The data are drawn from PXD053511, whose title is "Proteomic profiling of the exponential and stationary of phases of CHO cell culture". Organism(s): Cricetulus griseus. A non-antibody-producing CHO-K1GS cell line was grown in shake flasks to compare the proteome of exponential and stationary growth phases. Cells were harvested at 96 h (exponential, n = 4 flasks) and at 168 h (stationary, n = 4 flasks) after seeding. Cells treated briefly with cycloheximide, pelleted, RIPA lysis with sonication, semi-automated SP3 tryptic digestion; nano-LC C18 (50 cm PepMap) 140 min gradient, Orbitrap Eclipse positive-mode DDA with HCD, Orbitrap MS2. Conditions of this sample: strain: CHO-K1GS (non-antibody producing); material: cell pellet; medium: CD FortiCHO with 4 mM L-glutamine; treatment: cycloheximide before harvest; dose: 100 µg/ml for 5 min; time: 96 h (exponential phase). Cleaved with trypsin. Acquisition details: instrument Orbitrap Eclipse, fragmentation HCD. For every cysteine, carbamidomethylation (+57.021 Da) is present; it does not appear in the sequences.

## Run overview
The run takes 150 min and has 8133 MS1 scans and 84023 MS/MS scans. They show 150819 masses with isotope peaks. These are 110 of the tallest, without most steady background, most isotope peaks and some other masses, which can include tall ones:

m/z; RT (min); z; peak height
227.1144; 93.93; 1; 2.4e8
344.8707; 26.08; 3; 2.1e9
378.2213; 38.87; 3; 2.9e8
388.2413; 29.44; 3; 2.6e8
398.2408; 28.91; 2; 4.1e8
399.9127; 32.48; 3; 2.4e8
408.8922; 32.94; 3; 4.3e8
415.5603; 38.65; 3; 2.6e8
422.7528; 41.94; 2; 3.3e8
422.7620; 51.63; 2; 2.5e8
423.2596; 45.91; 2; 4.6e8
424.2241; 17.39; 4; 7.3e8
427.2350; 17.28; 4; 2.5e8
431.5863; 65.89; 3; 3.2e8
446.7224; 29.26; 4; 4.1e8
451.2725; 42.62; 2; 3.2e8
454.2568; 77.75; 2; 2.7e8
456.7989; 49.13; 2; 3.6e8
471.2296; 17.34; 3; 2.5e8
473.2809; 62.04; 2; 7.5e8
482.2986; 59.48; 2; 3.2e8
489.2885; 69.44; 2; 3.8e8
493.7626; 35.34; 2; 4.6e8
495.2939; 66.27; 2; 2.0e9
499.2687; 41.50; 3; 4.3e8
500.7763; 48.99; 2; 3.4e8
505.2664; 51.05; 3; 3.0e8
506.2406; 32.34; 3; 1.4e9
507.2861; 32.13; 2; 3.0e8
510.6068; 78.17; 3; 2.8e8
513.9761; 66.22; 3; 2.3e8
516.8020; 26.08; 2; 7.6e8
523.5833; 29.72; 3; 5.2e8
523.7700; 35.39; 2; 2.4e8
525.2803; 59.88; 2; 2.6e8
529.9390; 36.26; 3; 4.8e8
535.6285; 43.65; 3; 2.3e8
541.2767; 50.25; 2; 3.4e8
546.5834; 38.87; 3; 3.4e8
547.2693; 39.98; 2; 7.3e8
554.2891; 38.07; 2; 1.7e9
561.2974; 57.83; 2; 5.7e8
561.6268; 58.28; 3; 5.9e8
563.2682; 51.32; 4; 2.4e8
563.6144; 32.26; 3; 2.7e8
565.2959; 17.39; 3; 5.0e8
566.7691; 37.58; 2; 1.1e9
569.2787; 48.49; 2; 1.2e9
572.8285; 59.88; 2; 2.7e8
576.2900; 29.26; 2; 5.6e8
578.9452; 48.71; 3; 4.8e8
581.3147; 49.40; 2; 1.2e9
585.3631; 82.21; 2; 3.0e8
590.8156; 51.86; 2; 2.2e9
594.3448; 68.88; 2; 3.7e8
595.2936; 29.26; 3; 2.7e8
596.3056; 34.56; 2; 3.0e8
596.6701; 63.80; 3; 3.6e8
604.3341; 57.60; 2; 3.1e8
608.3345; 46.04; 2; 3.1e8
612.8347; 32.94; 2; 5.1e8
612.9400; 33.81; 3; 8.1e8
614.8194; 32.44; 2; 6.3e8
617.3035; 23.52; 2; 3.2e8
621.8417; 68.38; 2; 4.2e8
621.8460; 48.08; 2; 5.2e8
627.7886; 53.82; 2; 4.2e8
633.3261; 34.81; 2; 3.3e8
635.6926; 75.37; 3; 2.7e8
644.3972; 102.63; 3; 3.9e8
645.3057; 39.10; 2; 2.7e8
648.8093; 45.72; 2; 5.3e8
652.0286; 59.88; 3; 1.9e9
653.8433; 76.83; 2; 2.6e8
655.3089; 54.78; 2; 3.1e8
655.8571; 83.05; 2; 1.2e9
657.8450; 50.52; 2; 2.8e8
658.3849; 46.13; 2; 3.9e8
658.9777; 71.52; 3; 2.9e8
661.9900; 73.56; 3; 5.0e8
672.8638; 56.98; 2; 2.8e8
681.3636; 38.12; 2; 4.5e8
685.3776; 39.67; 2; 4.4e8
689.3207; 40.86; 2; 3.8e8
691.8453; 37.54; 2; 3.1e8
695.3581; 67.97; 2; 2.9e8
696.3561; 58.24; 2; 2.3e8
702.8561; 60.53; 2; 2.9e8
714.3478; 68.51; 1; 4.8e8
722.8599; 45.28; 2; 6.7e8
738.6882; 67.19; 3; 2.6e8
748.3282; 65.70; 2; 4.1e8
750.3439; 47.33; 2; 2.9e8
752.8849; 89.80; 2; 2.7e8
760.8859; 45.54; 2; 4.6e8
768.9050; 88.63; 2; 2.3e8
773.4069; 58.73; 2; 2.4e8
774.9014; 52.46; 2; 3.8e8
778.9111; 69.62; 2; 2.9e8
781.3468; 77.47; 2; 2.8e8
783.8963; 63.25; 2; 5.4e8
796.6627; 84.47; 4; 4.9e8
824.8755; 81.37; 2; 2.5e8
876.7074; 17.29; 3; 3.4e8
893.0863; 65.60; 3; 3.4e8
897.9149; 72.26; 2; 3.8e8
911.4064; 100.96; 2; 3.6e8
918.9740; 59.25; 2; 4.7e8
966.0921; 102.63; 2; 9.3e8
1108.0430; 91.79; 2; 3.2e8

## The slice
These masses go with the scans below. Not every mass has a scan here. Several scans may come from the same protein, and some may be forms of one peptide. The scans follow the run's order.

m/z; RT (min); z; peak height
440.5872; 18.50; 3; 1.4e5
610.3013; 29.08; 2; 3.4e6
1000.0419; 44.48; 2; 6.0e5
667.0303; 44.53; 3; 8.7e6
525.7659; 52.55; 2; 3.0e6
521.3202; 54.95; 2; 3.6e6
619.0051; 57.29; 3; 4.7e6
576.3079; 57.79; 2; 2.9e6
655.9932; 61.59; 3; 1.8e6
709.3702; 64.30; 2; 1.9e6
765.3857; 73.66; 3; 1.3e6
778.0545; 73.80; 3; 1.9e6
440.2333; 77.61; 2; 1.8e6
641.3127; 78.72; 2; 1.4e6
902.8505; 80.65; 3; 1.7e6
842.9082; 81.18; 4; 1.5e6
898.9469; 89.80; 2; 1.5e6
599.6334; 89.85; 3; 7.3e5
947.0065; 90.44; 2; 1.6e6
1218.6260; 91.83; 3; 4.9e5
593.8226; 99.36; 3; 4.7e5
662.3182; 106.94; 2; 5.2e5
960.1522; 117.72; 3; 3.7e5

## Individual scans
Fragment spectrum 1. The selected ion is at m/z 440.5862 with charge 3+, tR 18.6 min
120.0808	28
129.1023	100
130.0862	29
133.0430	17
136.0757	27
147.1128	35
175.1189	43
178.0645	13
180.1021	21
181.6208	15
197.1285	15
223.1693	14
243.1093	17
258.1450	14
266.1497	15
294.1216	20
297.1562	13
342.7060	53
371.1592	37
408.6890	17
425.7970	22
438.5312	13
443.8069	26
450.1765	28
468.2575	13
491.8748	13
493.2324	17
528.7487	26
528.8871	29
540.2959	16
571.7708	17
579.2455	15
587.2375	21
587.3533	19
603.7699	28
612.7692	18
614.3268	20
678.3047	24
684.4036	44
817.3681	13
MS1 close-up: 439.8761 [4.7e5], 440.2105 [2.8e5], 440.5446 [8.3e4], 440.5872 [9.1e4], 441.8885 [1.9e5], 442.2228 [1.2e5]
Suggested sequence: NQKPPAPAQQLK 90%
Fragment matches:
- y1-H2O, 129.10
- y6++, 342.71
- y6, 684.40
- y1, 147.11
- y1-NH3, 130.09
- y5, 587.35
- b2, 243.11
- internal PPA, 266.15
- internal PAQ, 297.16
- b4, 468.26

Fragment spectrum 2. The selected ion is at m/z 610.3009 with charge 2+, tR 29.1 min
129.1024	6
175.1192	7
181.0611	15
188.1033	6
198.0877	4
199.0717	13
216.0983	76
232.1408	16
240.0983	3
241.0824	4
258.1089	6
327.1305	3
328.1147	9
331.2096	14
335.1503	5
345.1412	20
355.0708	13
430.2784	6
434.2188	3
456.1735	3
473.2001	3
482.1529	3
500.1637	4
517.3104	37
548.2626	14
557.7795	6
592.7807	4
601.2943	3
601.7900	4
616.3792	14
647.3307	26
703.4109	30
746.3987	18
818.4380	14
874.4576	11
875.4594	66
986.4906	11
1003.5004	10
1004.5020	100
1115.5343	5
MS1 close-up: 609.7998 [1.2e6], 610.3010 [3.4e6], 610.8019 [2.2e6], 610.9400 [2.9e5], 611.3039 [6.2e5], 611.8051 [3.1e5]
Suggested sequence: SQEGDSVSVVGR 99%
Fragment matches:
- y10, 1004.50
- b2, 216.10
- y9, 875.46
- y5, 517.31
- y7, 703.41
- b3, 345.14
- y2, 232.14
- y3, 331.21
- y6, 616.38
- y8, 818.44
- b2-NH3, 199.07
- y10-H2O, 986.49
- b3-NH3, 328.11
- y1, 175.12
- y11-H2O++, 557.78
- y4, 430.28
- internal QE, 258.11
- a2, 188.10
- y11-NH3, 1115.53
- b2-H2O, 198.09
- p-NH3++, 601.79
- b5-NH3, 500.16
- b3-H2O, 327.13
- internal QE-H2O, 240.10
- p-H2O++, 601.29

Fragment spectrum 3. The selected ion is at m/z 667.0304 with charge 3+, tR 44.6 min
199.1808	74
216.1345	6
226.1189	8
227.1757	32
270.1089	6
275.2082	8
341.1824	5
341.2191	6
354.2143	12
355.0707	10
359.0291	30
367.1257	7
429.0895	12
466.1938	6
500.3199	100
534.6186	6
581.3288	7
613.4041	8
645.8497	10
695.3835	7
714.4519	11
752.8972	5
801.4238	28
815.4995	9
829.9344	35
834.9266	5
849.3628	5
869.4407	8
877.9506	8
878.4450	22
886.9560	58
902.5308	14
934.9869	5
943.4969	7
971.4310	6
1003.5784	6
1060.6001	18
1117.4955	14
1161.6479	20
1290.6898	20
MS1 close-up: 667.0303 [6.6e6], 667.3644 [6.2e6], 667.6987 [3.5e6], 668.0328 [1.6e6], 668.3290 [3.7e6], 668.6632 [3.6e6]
Suggested sequence: LLNGPDVETGTSTTIPQKK 99%
Fragment matches:
- y4, 500.32
- a2, 199.18
- y17++, 886.96
- y16++, 829.93
- b2, 227.18
- y15++, 801.42
- y17-NH3++, 878.45
- y12, 1290.69
- y11, 1161.65
- y10, 1060.60
- y8, 902.53
- internal PQK, 354.21
- y6, 714.45
- y12++, 645.85
- y7, 815.50
- y5, 613.40
- internal PQ, 226.12
- y2, 275.21
- y17-H2O++, 877.95
- y18++, 943.50
- y13++, 695.38
- y11++, 581.33
- b3, 341.22
- internal GPD, 270.11
- y9, 1003.58
- y14++, 752.90
- y18-NH3++, 934.99

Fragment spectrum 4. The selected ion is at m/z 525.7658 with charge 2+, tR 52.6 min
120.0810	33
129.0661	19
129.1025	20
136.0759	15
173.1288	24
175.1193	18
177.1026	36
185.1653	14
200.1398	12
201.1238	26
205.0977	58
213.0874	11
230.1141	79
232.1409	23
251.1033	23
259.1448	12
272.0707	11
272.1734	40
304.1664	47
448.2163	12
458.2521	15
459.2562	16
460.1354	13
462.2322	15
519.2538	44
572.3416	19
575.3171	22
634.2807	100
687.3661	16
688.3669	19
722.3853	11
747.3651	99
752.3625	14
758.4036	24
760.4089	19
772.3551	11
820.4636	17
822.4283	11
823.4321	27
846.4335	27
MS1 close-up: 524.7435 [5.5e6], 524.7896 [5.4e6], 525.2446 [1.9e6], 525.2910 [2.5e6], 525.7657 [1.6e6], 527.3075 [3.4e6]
Suggested sequence: GFVLDATDGR 99%
Fragment matches:
- y6, 634.28
- y7, 747.37
- b2, 205.10
- b3, 304.17
- y5, 519.25
- a2, 177.10
- immonium F, 120.08
- y8, 846.43
- y2, 232.14
- y1, 175.12
- y4, 448.22

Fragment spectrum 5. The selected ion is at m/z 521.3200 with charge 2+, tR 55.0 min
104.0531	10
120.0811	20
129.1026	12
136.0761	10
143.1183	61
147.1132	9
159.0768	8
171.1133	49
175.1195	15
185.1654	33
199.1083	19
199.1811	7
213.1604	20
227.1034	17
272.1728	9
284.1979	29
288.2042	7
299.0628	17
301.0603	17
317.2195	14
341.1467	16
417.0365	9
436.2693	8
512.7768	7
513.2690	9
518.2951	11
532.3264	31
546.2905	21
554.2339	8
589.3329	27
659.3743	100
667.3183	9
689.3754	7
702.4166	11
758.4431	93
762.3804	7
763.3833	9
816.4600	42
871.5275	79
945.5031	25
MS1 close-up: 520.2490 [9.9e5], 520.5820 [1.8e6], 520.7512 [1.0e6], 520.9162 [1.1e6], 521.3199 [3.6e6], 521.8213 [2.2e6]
Suggested sequence: AVIVLNDGIK 99%
Fragment matches:
- y6, 659.37
- y7, 758.44
- y8, 871.53
- a2, 143.12
- b2, 171.11
- internal VI-CO, 185.17
- b3, 284.20
- y5, 546.29
- internal VI, 213.16
- y3, 317.22
- y1-H2O, 129.10
- y1, 147.11
- y8++, 436.27

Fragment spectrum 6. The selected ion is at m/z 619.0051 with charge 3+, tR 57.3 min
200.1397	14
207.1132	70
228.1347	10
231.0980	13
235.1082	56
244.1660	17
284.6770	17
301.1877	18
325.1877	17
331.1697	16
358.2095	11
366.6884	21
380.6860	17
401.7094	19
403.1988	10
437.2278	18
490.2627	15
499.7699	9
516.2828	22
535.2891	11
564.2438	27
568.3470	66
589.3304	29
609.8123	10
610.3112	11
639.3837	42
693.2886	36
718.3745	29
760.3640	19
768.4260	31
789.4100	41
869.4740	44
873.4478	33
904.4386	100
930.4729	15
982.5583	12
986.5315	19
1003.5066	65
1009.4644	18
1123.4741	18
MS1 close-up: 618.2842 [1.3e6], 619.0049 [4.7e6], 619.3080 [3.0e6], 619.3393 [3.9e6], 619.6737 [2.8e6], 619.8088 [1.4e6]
Suggested sequence: SALQQMPLLALCPAVSR 60%
Fragment matches:
- y8, 873.45
- y9, 986.53
- y7++, 401.71
- y8++, 437.23

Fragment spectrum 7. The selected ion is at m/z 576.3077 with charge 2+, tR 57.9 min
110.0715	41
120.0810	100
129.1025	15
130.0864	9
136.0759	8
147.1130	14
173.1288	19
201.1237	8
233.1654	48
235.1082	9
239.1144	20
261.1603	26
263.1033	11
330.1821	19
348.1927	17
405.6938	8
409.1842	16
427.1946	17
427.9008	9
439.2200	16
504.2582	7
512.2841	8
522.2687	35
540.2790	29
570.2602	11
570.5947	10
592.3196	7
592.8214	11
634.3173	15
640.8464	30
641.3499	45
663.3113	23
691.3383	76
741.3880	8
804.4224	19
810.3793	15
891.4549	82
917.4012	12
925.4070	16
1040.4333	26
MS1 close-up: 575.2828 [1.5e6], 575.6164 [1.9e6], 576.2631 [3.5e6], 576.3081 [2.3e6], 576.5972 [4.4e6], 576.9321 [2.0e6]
Suggested sequence: LFSIGSSVEGR 85%
Fragment matches:
- immonium F, 120.08
- y9, 891.45
- y7, 691.34
- a2, 233.17
- b2, 261.16
- y8, 804.42
- b3-H2O, 330.18
- internal SI-CO, 173.13
- b3, 348.19
- y6, 634.32
- internal FS, 235.11
- internal SI, 201.12

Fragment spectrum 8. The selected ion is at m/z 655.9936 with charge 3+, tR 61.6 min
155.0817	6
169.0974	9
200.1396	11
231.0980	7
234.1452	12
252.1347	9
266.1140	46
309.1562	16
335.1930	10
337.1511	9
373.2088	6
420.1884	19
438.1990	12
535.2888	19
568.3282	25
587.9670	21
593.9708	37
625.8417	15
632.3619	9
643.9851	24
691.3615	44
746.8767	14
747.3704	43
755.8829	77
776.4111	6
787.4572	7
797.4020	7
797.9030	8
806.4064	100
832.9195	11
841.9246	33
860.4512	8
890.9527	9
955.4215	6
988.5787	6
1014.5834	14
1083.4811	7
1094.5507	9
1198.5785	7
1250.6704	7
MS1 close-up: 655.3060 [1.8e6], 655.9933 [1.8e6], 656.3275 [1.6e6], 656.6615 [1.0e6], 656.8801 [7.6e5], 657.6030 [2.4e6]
Suggested sequence: EGPATEMDFSLRPTVTSK 99%
Fragment matches:
- y14++, 806.41
- y13++, 755.88
- b3-H2O, 266.11
- y12++, 691.36
- y13-NH3++, 747.37
- y16+++, 593.97
- y15++, 841.92
- y10++, 568.33
- y11++, 625.84
- y13-H2O++, 746.88
- y2, 234.15
- b5-H2O, 438.20
- y15-H2O++, 832.92
- y3, 335.19
- internal PA, 169.10
- b4-H2O, 337.15
- y6, 632.36
- y14-H2O++ isotope, 797.90
- internal TE, 231.10
- y14-H2O++, 797.40
- y11, 1250.67
- y9, 988.58
- internal GP, 155.08

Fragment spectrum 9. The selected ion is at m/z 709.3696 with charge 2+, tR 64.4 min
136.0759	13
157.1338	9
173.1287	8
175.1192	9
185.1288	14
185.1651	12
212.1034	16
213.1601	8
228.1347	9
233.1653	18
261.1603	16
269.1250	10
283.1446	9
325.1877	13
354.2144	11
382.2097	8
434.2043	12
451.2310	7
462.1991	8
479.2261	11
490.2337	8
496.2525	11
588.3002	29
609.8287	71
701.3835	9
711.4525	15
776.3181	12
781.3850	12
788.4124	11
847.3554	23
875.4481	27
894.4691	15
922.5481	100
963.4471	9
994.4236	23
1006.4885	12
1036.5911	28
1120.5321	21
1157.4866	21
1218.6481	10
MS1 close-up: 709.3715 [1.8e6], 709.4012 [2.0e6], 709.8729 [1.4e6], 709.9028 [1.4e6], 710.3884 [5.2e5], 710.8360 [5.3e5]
Suggested sequence: ALINMSSLPTQDK 90%
Fragment matches:
- y5, 588.30
- y8, 875.45
- y10, 1120.53
- b2, 185.13
- y9, 1006.49
- y7, 788.41
- y6, 701.38
- a2, 157.13
Another precursor seems to contribute: GPNLNPNPLINVR/2 at m/z 709.40, with y1 175.12, b3 269.13, b4 382.21, b5 496.25, y6 711.45, y8 922.55, y9 1036.59

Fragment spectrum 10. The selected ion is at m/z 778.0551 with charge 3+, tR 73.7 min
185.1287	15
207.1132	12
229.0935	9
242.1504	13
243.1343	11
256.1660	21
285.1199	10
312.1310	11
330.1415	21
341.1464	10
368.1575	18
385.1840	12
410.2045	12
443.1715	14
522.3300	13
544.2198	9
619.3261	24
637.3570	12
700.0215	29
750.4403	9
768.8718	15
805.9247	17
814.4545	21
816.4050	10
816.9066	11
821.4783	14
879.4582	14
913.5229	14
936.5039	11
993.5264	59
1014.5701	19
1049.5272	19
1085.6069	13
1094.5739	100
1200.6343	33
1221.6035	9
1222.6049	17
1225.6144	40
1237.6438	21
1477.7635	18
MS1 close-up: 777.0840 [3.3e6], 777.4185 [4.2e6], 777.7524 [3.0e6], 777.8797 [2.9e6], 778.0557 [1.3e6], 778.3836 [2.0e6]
Suggested sequence: SFPDQFSTGKPPSLDEVPEVR 60%
Fragment matches:
- y19+++, 700.02
- y11++, 619.33
- y11, 1237.64
- y19++, 1049.53
- y15++, 805.92
- y16++, 879.46
- a2, 207.11
Another precursor seems to contribute: GGNTMTGDAIDYLVK/2 at m/z 777.88, with b3 229.09, b4 330.14, y4 522.33, y5 637.36, y6 750.44, y7 821.48, y8 936.50, y9 993.53, y10 1094.57, y11 1225.61

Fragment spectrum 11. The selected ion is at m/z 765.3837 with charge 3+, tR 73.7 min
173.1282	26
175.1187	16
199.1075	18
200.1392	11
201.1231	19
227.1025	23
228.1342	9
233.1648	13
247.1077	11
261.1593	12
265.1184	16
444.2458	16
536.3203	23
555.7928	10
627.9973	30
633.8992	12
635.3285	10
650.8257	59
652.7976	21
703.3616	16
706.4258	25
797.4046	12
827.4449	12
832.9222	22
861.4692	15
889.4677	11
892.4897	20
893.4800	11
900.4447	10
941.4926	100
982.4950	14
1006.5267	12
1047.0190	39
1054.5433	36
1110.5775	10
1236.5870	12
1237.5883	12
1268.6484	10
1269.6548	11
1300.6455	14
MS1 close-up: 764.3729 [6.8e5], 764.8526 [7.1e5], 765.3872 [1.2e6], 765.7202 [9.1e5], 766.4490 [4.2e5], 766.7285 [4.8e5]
Suggested sequence: TVEDAIAVLSVAEDADRHPER via the M+1 peak 75%
Fragment matches:
- y19++, 1047.02
- a2, 173.13
- y15++, 832.92
- b2, 201.12
- y1, 175.12
- y18++, 982.50
- y14++, 797.40
- y16++, 889.47

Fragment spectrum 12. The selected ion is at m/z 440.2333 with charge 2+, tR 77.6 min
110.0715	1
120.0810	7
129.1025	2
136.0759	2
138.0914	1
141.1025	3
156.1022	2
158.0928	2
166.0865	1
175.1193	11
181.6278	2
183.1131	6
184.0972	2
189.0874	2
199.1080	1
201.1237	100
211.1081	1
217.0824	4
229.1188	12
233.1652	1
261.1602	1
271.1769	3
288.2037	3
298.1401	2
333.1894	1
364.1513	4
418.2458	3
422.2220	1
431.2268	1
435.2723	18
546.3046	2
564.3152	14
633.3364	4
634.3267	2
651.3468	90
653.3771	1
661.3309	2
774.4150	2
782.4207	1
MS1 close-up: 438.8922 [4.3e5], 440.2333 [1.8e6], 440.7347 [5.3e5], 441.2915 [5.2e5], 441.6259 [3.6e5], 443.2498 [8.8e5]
Suggested sequence: DLSEFLR 99%
Fragment matches:
- a2, 201.12
- y5, 651.35
- y3, 435.27
- y4, 564.32
- b2, 229.12
- y1, 175.12
- immonium F, 120.08
- internal SE, 217.08
- internal SEF, 364.15
- y5-H2O, 633.34
- y2-NH3, 271.18
- y2, 288.20
- y3-NH3, 418.25
- b3-H2O, 298.14
- internal SE-CO, 189.09
- y4-H2O, 546.30
- y1-NH3, 158.09
- y5-NH3, 634.33
- internal FL-CO, 233.17
- p-H2O++, 431.23
- internal FL, 261.16
- b2-H2O, 211.11

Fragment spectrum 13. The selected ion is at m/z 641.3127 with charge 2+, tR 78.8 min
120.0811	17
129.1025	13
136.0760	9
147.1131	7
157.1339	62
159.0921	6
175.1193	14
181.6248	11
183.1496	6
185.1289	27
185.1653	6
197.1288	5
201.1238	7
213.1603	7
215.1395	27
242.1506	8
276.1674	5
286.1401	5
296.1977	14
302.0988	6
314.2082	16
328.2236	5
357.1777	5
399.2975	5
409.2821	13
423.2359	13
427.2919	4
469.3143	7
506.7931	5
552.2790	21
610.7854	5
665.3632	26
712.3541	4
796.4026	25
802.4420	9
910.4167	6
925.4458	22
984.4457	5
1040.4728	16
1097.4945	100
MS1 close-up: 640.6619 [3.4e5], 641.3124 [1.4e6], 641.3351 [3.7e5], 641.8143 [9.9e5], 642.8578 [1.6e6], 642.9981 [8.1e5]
Suggested sequence: ALGDEMLEFTR 99%
Fragment matches:
- y9, 1097.49
- a2, 157.13
- b2, 185.13
- y5, 665.36
- y6, 796.40
- y7, 925.45
- y4, 552.28
- immonium F, 120.08
- y8, 1040.47
- y1, 175.12
- y3, 423.24
- b3, 242.15
- internal GDE, 302.10
- b4, 357.18
- internal LGD, 286.14
- y2, 276.17

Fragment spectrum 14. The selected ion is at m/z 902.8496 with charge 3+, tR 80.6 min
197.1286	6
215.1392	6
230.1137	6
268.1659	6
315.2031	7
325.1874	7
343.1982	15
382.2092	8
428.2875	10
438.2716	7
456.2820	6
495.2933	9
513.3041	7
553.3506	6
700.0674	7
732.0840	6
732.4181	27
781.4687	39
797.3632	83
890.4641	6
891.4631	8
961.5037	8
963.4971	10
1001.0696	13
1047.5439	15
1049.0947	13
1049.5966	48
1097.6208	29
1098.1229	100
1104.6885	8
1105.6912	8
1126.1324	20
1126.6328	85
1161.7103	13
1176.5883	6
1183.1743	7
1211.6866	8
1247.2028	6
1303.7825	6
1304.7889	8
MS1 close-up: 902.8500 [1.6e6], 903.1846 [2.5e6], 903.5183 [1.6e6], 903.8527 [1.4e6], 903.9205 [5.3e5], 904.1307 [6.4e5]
Suggested sequence: LTAGLGPPPTAAAGLDAAGPLLPGRPQVK 90%
Fragment matches:
- y7, 781.47
- y23++, 1097.62
- y24++, 1126.13
- b4, 343.20
- y22++, 1049.09
- y11, 1161.71
- a5, 428.29
- b6-H2O, 495.29
- y10 isotope, 1105.69
- y10, 1104.69
- y13 isotope, 1304.79
- b4-H2O, 325.19
- b5-H2O, 438.27
- a4, 315.20
- b6, 513.30
- b5, 456.28
- y13, 1303.78
- b2-H2O, 197.13
- b3-H2O, 268.17
- internal TAG, 230.11
- b2, 215.14

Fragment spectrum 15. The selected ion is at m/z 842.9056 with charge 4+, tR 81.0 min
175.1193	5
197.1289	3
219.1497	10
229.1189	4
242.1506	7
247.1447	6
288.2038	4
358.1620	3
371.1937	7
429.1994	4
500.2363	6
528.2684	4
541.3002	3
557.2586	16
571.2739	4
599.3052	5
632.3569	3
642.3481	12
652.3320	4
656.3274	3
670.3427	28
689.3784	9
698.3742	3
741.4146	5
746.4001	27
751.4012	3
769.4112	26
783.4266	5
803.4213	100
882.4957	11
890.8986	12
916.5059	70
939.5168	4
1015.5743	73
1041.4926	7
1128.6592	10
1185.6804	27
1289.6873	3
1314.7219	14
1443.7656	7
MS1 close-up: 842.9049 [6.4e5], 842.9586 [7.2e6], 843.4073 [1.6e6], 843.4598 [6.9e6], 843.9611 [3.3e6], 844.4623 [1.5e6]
Suggested sequence: FVLSGNLHGGSVVASYPFDDSPDHMATGIYSK 60%
Fragment matches:
- y16++, 890.90
- a2, 219.15
- y30+++, 1041.49
- b2, 247.14

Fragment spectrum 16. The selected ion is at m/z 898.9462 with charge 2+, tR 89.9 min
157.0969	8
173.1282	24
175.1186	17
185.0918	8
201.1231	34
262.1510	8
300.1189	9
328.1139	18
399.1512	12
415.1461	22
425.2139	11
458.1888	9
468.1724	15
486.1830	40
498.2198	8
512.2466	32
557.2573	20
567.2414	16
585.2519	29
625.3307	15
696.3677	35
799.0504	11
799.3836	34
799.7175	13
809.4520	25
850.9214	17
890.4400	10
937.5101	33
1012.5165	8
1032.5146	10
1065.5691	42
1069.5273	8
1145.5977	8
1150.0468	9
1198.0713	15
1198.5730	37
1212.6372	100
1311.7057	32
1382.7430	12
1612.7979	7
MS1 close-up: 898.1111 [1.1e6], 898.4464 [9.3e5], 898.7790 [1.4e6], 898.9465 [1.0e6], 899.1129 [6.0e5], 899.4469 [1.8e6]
Suggested sequence: SPDDAVFQQIALSYSR 99%
Fragment matches:
- y10, 1212.64
- y9, 1065.57
- b5, 486.18
- y6, 696.37
- internal LS, 201.12
- y8, 937.51
- y11, 1311.71
- y4, 512.25
- b6, 585.25
- y7, 809.45
- internal LS-CO, 173.13
- b4, 415.15
- a6, 557.26
- internal PDD, 328.11
- y1, 175.12
- b6-H2O, 567.24
- b5-H2O, 468.17
- y5, 625.33
- y12, 1382.74
- internal PDDA, 399.15
- y3, 425.21
- b3, 300.12
- a5, 458.19
- internal PDDAV, 498.22
- a2, 157.10
- b2, 185.09
- y2, 262.15
- y14, 1612.80

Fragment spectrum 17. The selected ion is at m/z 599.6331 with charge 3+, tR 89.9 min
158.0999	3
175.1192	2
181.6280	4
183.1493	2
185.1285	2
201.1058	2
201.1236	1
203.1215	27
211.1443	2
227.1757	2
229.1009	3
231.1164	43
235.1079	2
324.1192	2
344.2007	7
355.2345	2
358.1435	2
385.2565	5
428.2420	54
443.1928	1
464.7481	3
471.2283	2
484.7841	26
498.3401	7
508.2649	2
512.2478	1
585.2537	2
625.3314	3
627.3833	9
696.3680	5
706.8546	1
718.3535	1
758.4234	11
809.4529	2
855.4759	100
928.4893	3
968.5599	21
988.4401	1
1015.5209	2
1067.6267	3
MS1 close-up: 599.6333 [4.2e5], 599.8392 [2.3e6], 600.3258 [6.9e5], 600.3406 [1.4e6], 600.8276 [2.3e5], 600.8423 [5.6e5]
Same neutral mass as scan 16, at another charge and at about the same time. Recurring here: that scan's b6, y1, y4, y5, y6 and y7.
Suggested sequence: SPDDAVFQQIALSYSR 90%
Fragment matches:
- y6, 696.37
- y5, 625.33
- y1, 175.12
- y7, 809.45
- b6, 585.25
- y4, 512.25
- b9, 988.44
Another precursor seems to contribute: MVLPMELPIR/2 at m/z 599.84, with b2 231.12, b3 344.20, y3 385.26, y4 498.34, y5 627.38, y6 758.42, y7 855.48, y8 968.56, y9 1067.63

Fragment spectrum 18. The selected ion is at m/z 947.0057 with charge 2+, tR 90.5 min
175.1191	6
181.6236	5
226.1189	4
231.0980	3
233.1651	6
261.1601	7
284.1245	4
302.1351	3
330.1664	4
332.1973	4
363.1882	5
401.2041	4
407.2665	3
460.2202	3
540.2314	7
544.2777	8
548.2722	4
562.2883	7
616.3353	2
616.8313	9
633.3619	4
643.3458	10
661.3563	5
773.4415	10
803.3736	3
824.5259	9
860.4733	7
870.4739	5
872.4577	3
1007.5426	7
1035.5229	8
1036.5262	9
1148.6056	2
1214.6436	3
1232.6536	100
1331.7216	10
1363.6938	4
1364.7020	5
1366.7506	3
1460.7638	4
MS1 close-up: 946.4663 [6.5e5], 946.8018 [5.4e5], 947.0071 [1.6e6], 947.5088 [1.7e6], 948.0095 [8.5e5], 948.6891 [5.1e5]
Suggested sequence: FLATEVPQFSPSLISEK 99%
Fragment matches:
- y11, 1232.65
- y12, 1331.72
- b6-H2O, 643.35
- y7, 773.44
- y11++, 616.83
- b5-H2O, 544.28
- b5, 562.29
- y8, 860.47
- b2, 261.16
- y9, 1007.54
- a2, 233.17
- b6, 661.36
- y3, 363.19
- a6, 633.36
- internal ATE-H2O, 284.12
- y13, 1460.76
- internal TEV, 330.17
- internal PQ, 226.12
- b3, 332.20
- internal ATEV, 401.20
- internal ATE, 302.14
- internal TE, 231.10
- internal PQFS, 460.22
- y11-H2O, 1214.64

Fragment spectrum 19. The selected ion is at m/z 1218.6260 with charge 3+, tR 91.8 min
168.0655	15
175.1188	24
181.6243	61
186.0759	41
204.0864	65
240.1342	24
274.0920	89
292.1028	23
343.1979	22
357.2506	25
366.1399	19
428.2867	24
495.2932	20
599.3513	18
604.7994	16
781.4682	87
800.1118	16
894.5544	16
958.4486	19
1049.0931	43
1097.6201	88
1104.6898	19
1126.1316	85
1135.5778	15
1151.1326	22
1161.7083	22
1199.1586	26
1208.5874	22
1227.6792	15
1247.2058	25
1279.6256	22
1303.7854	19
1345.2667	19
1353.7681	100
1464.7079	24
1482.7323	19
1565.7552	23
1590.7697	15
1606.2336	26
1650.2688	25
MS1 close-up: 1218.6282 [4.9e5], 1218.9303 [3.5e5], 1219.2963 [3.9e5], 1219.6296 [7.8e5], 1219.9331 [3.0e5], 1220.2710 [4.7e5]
Suggested sequence: unknown

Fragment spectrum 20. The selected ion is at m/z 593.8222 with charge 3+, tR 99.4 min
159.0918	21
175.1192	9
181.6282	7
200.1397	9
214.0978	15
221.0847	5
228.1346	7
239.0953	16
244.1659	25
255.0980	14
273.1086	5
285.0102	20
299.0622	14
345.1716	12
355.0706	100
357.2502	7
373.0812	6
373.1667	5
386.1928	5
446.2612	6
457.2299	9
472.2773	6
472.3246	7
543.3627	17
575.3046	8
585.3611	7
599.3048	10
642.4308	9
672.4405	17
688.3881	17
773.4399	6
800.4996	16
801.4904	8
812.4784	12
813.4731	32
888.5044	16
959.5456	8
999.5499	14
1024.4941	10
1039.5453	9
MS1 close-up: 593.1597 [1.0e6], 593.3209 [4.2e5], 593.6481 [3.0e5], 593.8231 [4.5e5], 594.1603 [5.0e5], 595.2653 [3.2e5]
Suggested sequence: none found
Some peaks fit a peptide that may have been co-isolated: WWDIIDIPK/2 at m/z 593.32, with y2 244.17, y3 357.25, b2 373.17, y4 472.28, y5 585.36, y7 813.47, y8 999.55

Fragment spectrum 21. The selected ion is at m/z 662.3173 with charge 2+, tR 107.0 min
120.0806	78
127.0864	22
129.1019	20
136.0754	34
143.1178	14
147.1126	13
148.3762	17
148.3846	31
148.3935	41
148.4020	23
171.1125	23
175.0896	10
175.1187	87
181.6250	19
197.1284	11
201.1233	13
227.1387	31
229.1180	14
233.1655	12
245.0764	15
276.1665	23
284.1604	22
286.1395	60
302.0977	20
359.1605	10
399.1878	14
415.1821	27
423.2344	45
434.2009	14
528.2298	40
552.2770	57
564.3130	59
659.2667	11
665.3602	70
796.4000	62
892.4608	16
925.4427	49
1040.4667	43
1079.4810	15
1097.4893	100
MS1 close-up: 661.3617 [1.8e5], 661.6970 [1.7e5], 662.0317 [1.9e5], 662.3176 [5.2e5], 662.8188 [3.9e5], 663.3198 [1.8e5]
Relative to scan 13, the neutral mass is about 42.01 Da heavier. Recurring here: scan 13's y2, y3, y4, y5, y6, y7, y8 and y9. Shifted by that mass: scan 13's b2 to 227.14, b3 to 284.16, b4 to 399.19.
Suggested sequence: (ac)-ALGDEMLEFTR 99%
Fragment matches:
- y9, 1097.49
- y1, 175.12
- immonium F, 120.08
- y5, 665.36
- y6, 796.40
- internal LGD, 286.14
- y4, 552.28
- y7, 925.44
- y3, 423.23
- y8, 1040.47
- b5, 528.23
- b2, 227.14
- internal LGDE, 415.18
- y2, 276.17
- internal LG, 171.11
- b3, 284.16
- internal GDE, 302.10
- y9-H2O, 1079.48
- internal DE, 245.08
- internal LG-CO, 143.12
- b4, 399.19
- b6, 659.27

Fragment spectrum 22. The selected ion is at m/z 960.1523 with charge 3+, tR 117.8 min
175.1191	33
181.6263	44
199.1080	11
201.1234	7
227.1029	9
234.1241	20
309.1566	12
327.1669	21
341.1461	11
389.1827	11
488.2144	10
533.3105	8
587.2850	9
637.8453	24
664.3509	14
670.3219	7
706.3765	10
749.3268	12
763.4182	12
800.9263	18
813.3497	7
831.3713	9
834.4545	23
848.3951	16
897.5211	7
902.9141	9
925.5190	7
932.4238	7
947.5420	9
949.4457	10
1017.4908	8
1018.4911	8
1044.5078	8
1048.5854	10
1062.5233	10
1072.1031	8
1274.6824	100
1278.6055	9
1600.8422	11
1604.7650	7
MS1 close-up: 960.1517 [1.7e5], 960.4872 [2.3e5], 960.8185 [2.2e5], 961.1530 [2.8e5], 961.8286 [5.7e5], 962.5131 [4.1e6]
Suggested sequence: NFPDQFVTITDPTQPETIAVMSWIK 99%
Fragment matches:
- y11, 1274.68
- y11++, 637.85
- y7, 834.45
- internal PTQ, 327.17
- a2, 234.12
- y14++, 800.93
- b7, 848.40
- y5, 664.35
- internal PTQ-H2O, 309.16
- y6, 763.42
- b6, 749.33
- y14, 1600.84
- internal AVMS, 389.18
- internal PDQ, 341.15
- internal PT, 199.11
- y9, 1048.59
- b8, 949.45
- internal FPDQ, 488.21
- b9, 1062.52
- internal PDQFV, 587.29
- internal PE, 227.10
- b7-NH3, 831.37
- b11, 1278.61
- y8, 947.54
- b9-H2O, 1044.51
- y4, 533.31
- internal VT, 201.12
- b14, 1604.77
- b8-NH3, 932.42

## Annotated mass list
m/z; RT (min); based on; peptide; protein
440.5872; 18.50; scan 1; NQKPPAPAQQLK; GDT1 family protein (A0A061IPW8)
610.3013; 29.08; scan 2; SQEGDSVSVVGR; Carboxypeptidase D (A0A8C2QK35)
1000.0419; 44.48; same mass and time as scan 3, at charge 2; LLNGPDVETGTSTTIPQKK; GDT1 family protein (A0A061IPW8)
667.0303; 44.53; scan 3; LLNGPDVETGTSTTIPQKK; GDT1 family protein (A0A061IPW8)
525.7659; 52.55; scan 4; GFVLDATDGR; Carboxypeptidase D (A0A8C2QK35)
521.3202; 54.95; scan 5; AVIVLNDGIK; Carboxypeptidase D (A0A8C2QK35)
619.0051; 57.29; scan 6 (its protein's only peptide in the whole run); SALQQMPLLALCPAVSR (uncertain); Cdc14b, if the peptide is right (rests on one peptide)
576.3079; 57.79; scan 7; LFSIGSSVEGR; Carboxypeptidase D (A0A8C2QK35)
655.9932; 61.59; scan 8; EGPATEMDFSLRPTVTSK; Carboxypeptidase D (A0A8C2QK35)
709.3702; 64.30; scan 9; ALINMSSLPTQDK; Ncbp3
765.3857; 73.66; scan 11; TVEDAIAVLSVAEDADRHPER via the M+1 peak (uncertain); Ccdc124, if the peptide is right
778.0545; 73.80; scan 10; SFPDQFSTGKPPSLDEVPEVR (uncertain); Carboxypeptidase D (A0A8C2QK35), if the peptide is right
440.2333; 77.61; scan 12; DLSEFLR; Carboxypeptidase D (A0A8C2QK35)
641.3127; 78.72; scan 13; ALGDEMLEFTR; Hirip3
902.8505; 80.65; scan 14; LTAGLGPPPTAAAGLDAAGPLLPGRPQVK; Carboxypeptidase D (A0A8C2QK35)
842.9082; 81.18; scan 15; FVLSGNLHGGSVVASYPFDDSPDHMATGIYSK (uncertain); Carboxypeptidase D (A0A8C2QK35), if the peptide is right
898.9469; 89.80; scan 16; SPDDAVFQQIALSYSR; Carboxypeptidase D (A0A8C2QK35)
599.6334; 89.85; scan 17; SPDDAVFQQIALSYSR; Carboxypeptidase D (A0A8C2QK35)
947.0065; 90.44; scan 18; FLATEVPQFSPSLISEK; Cnnm4
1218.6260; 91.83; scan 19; unassigned; -
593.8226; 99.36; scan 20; unassigned; -
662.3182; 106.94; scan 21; (ac)-ALGDEMLEFTR; Hirip3
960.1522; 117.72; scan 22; NFPDQFVTITDPTQPETIAVMSWIK; Carboxypeptidase D (A0A8C2QK35)

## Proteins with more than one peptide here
- Scans 1 and 3: 2 peptides of GDT1 family protein (H671_1g1452, A0A061IPW8). These scans cover residues 41-52 and 231-249 of its 345 residues.
- Scans 2, 4, 5, 7, 8, 12, 14, 16, 17 and 22: 9 peptides of Carboxypeptidase D (A0A8C2QK35). These scans cover residues 87-97, 104-132, 448-465, 613-624, 635-659, 693-708, 798-807, 936-942 and 1228-1237 of its 1378 residues. Scans 10 and 15 may belong here too.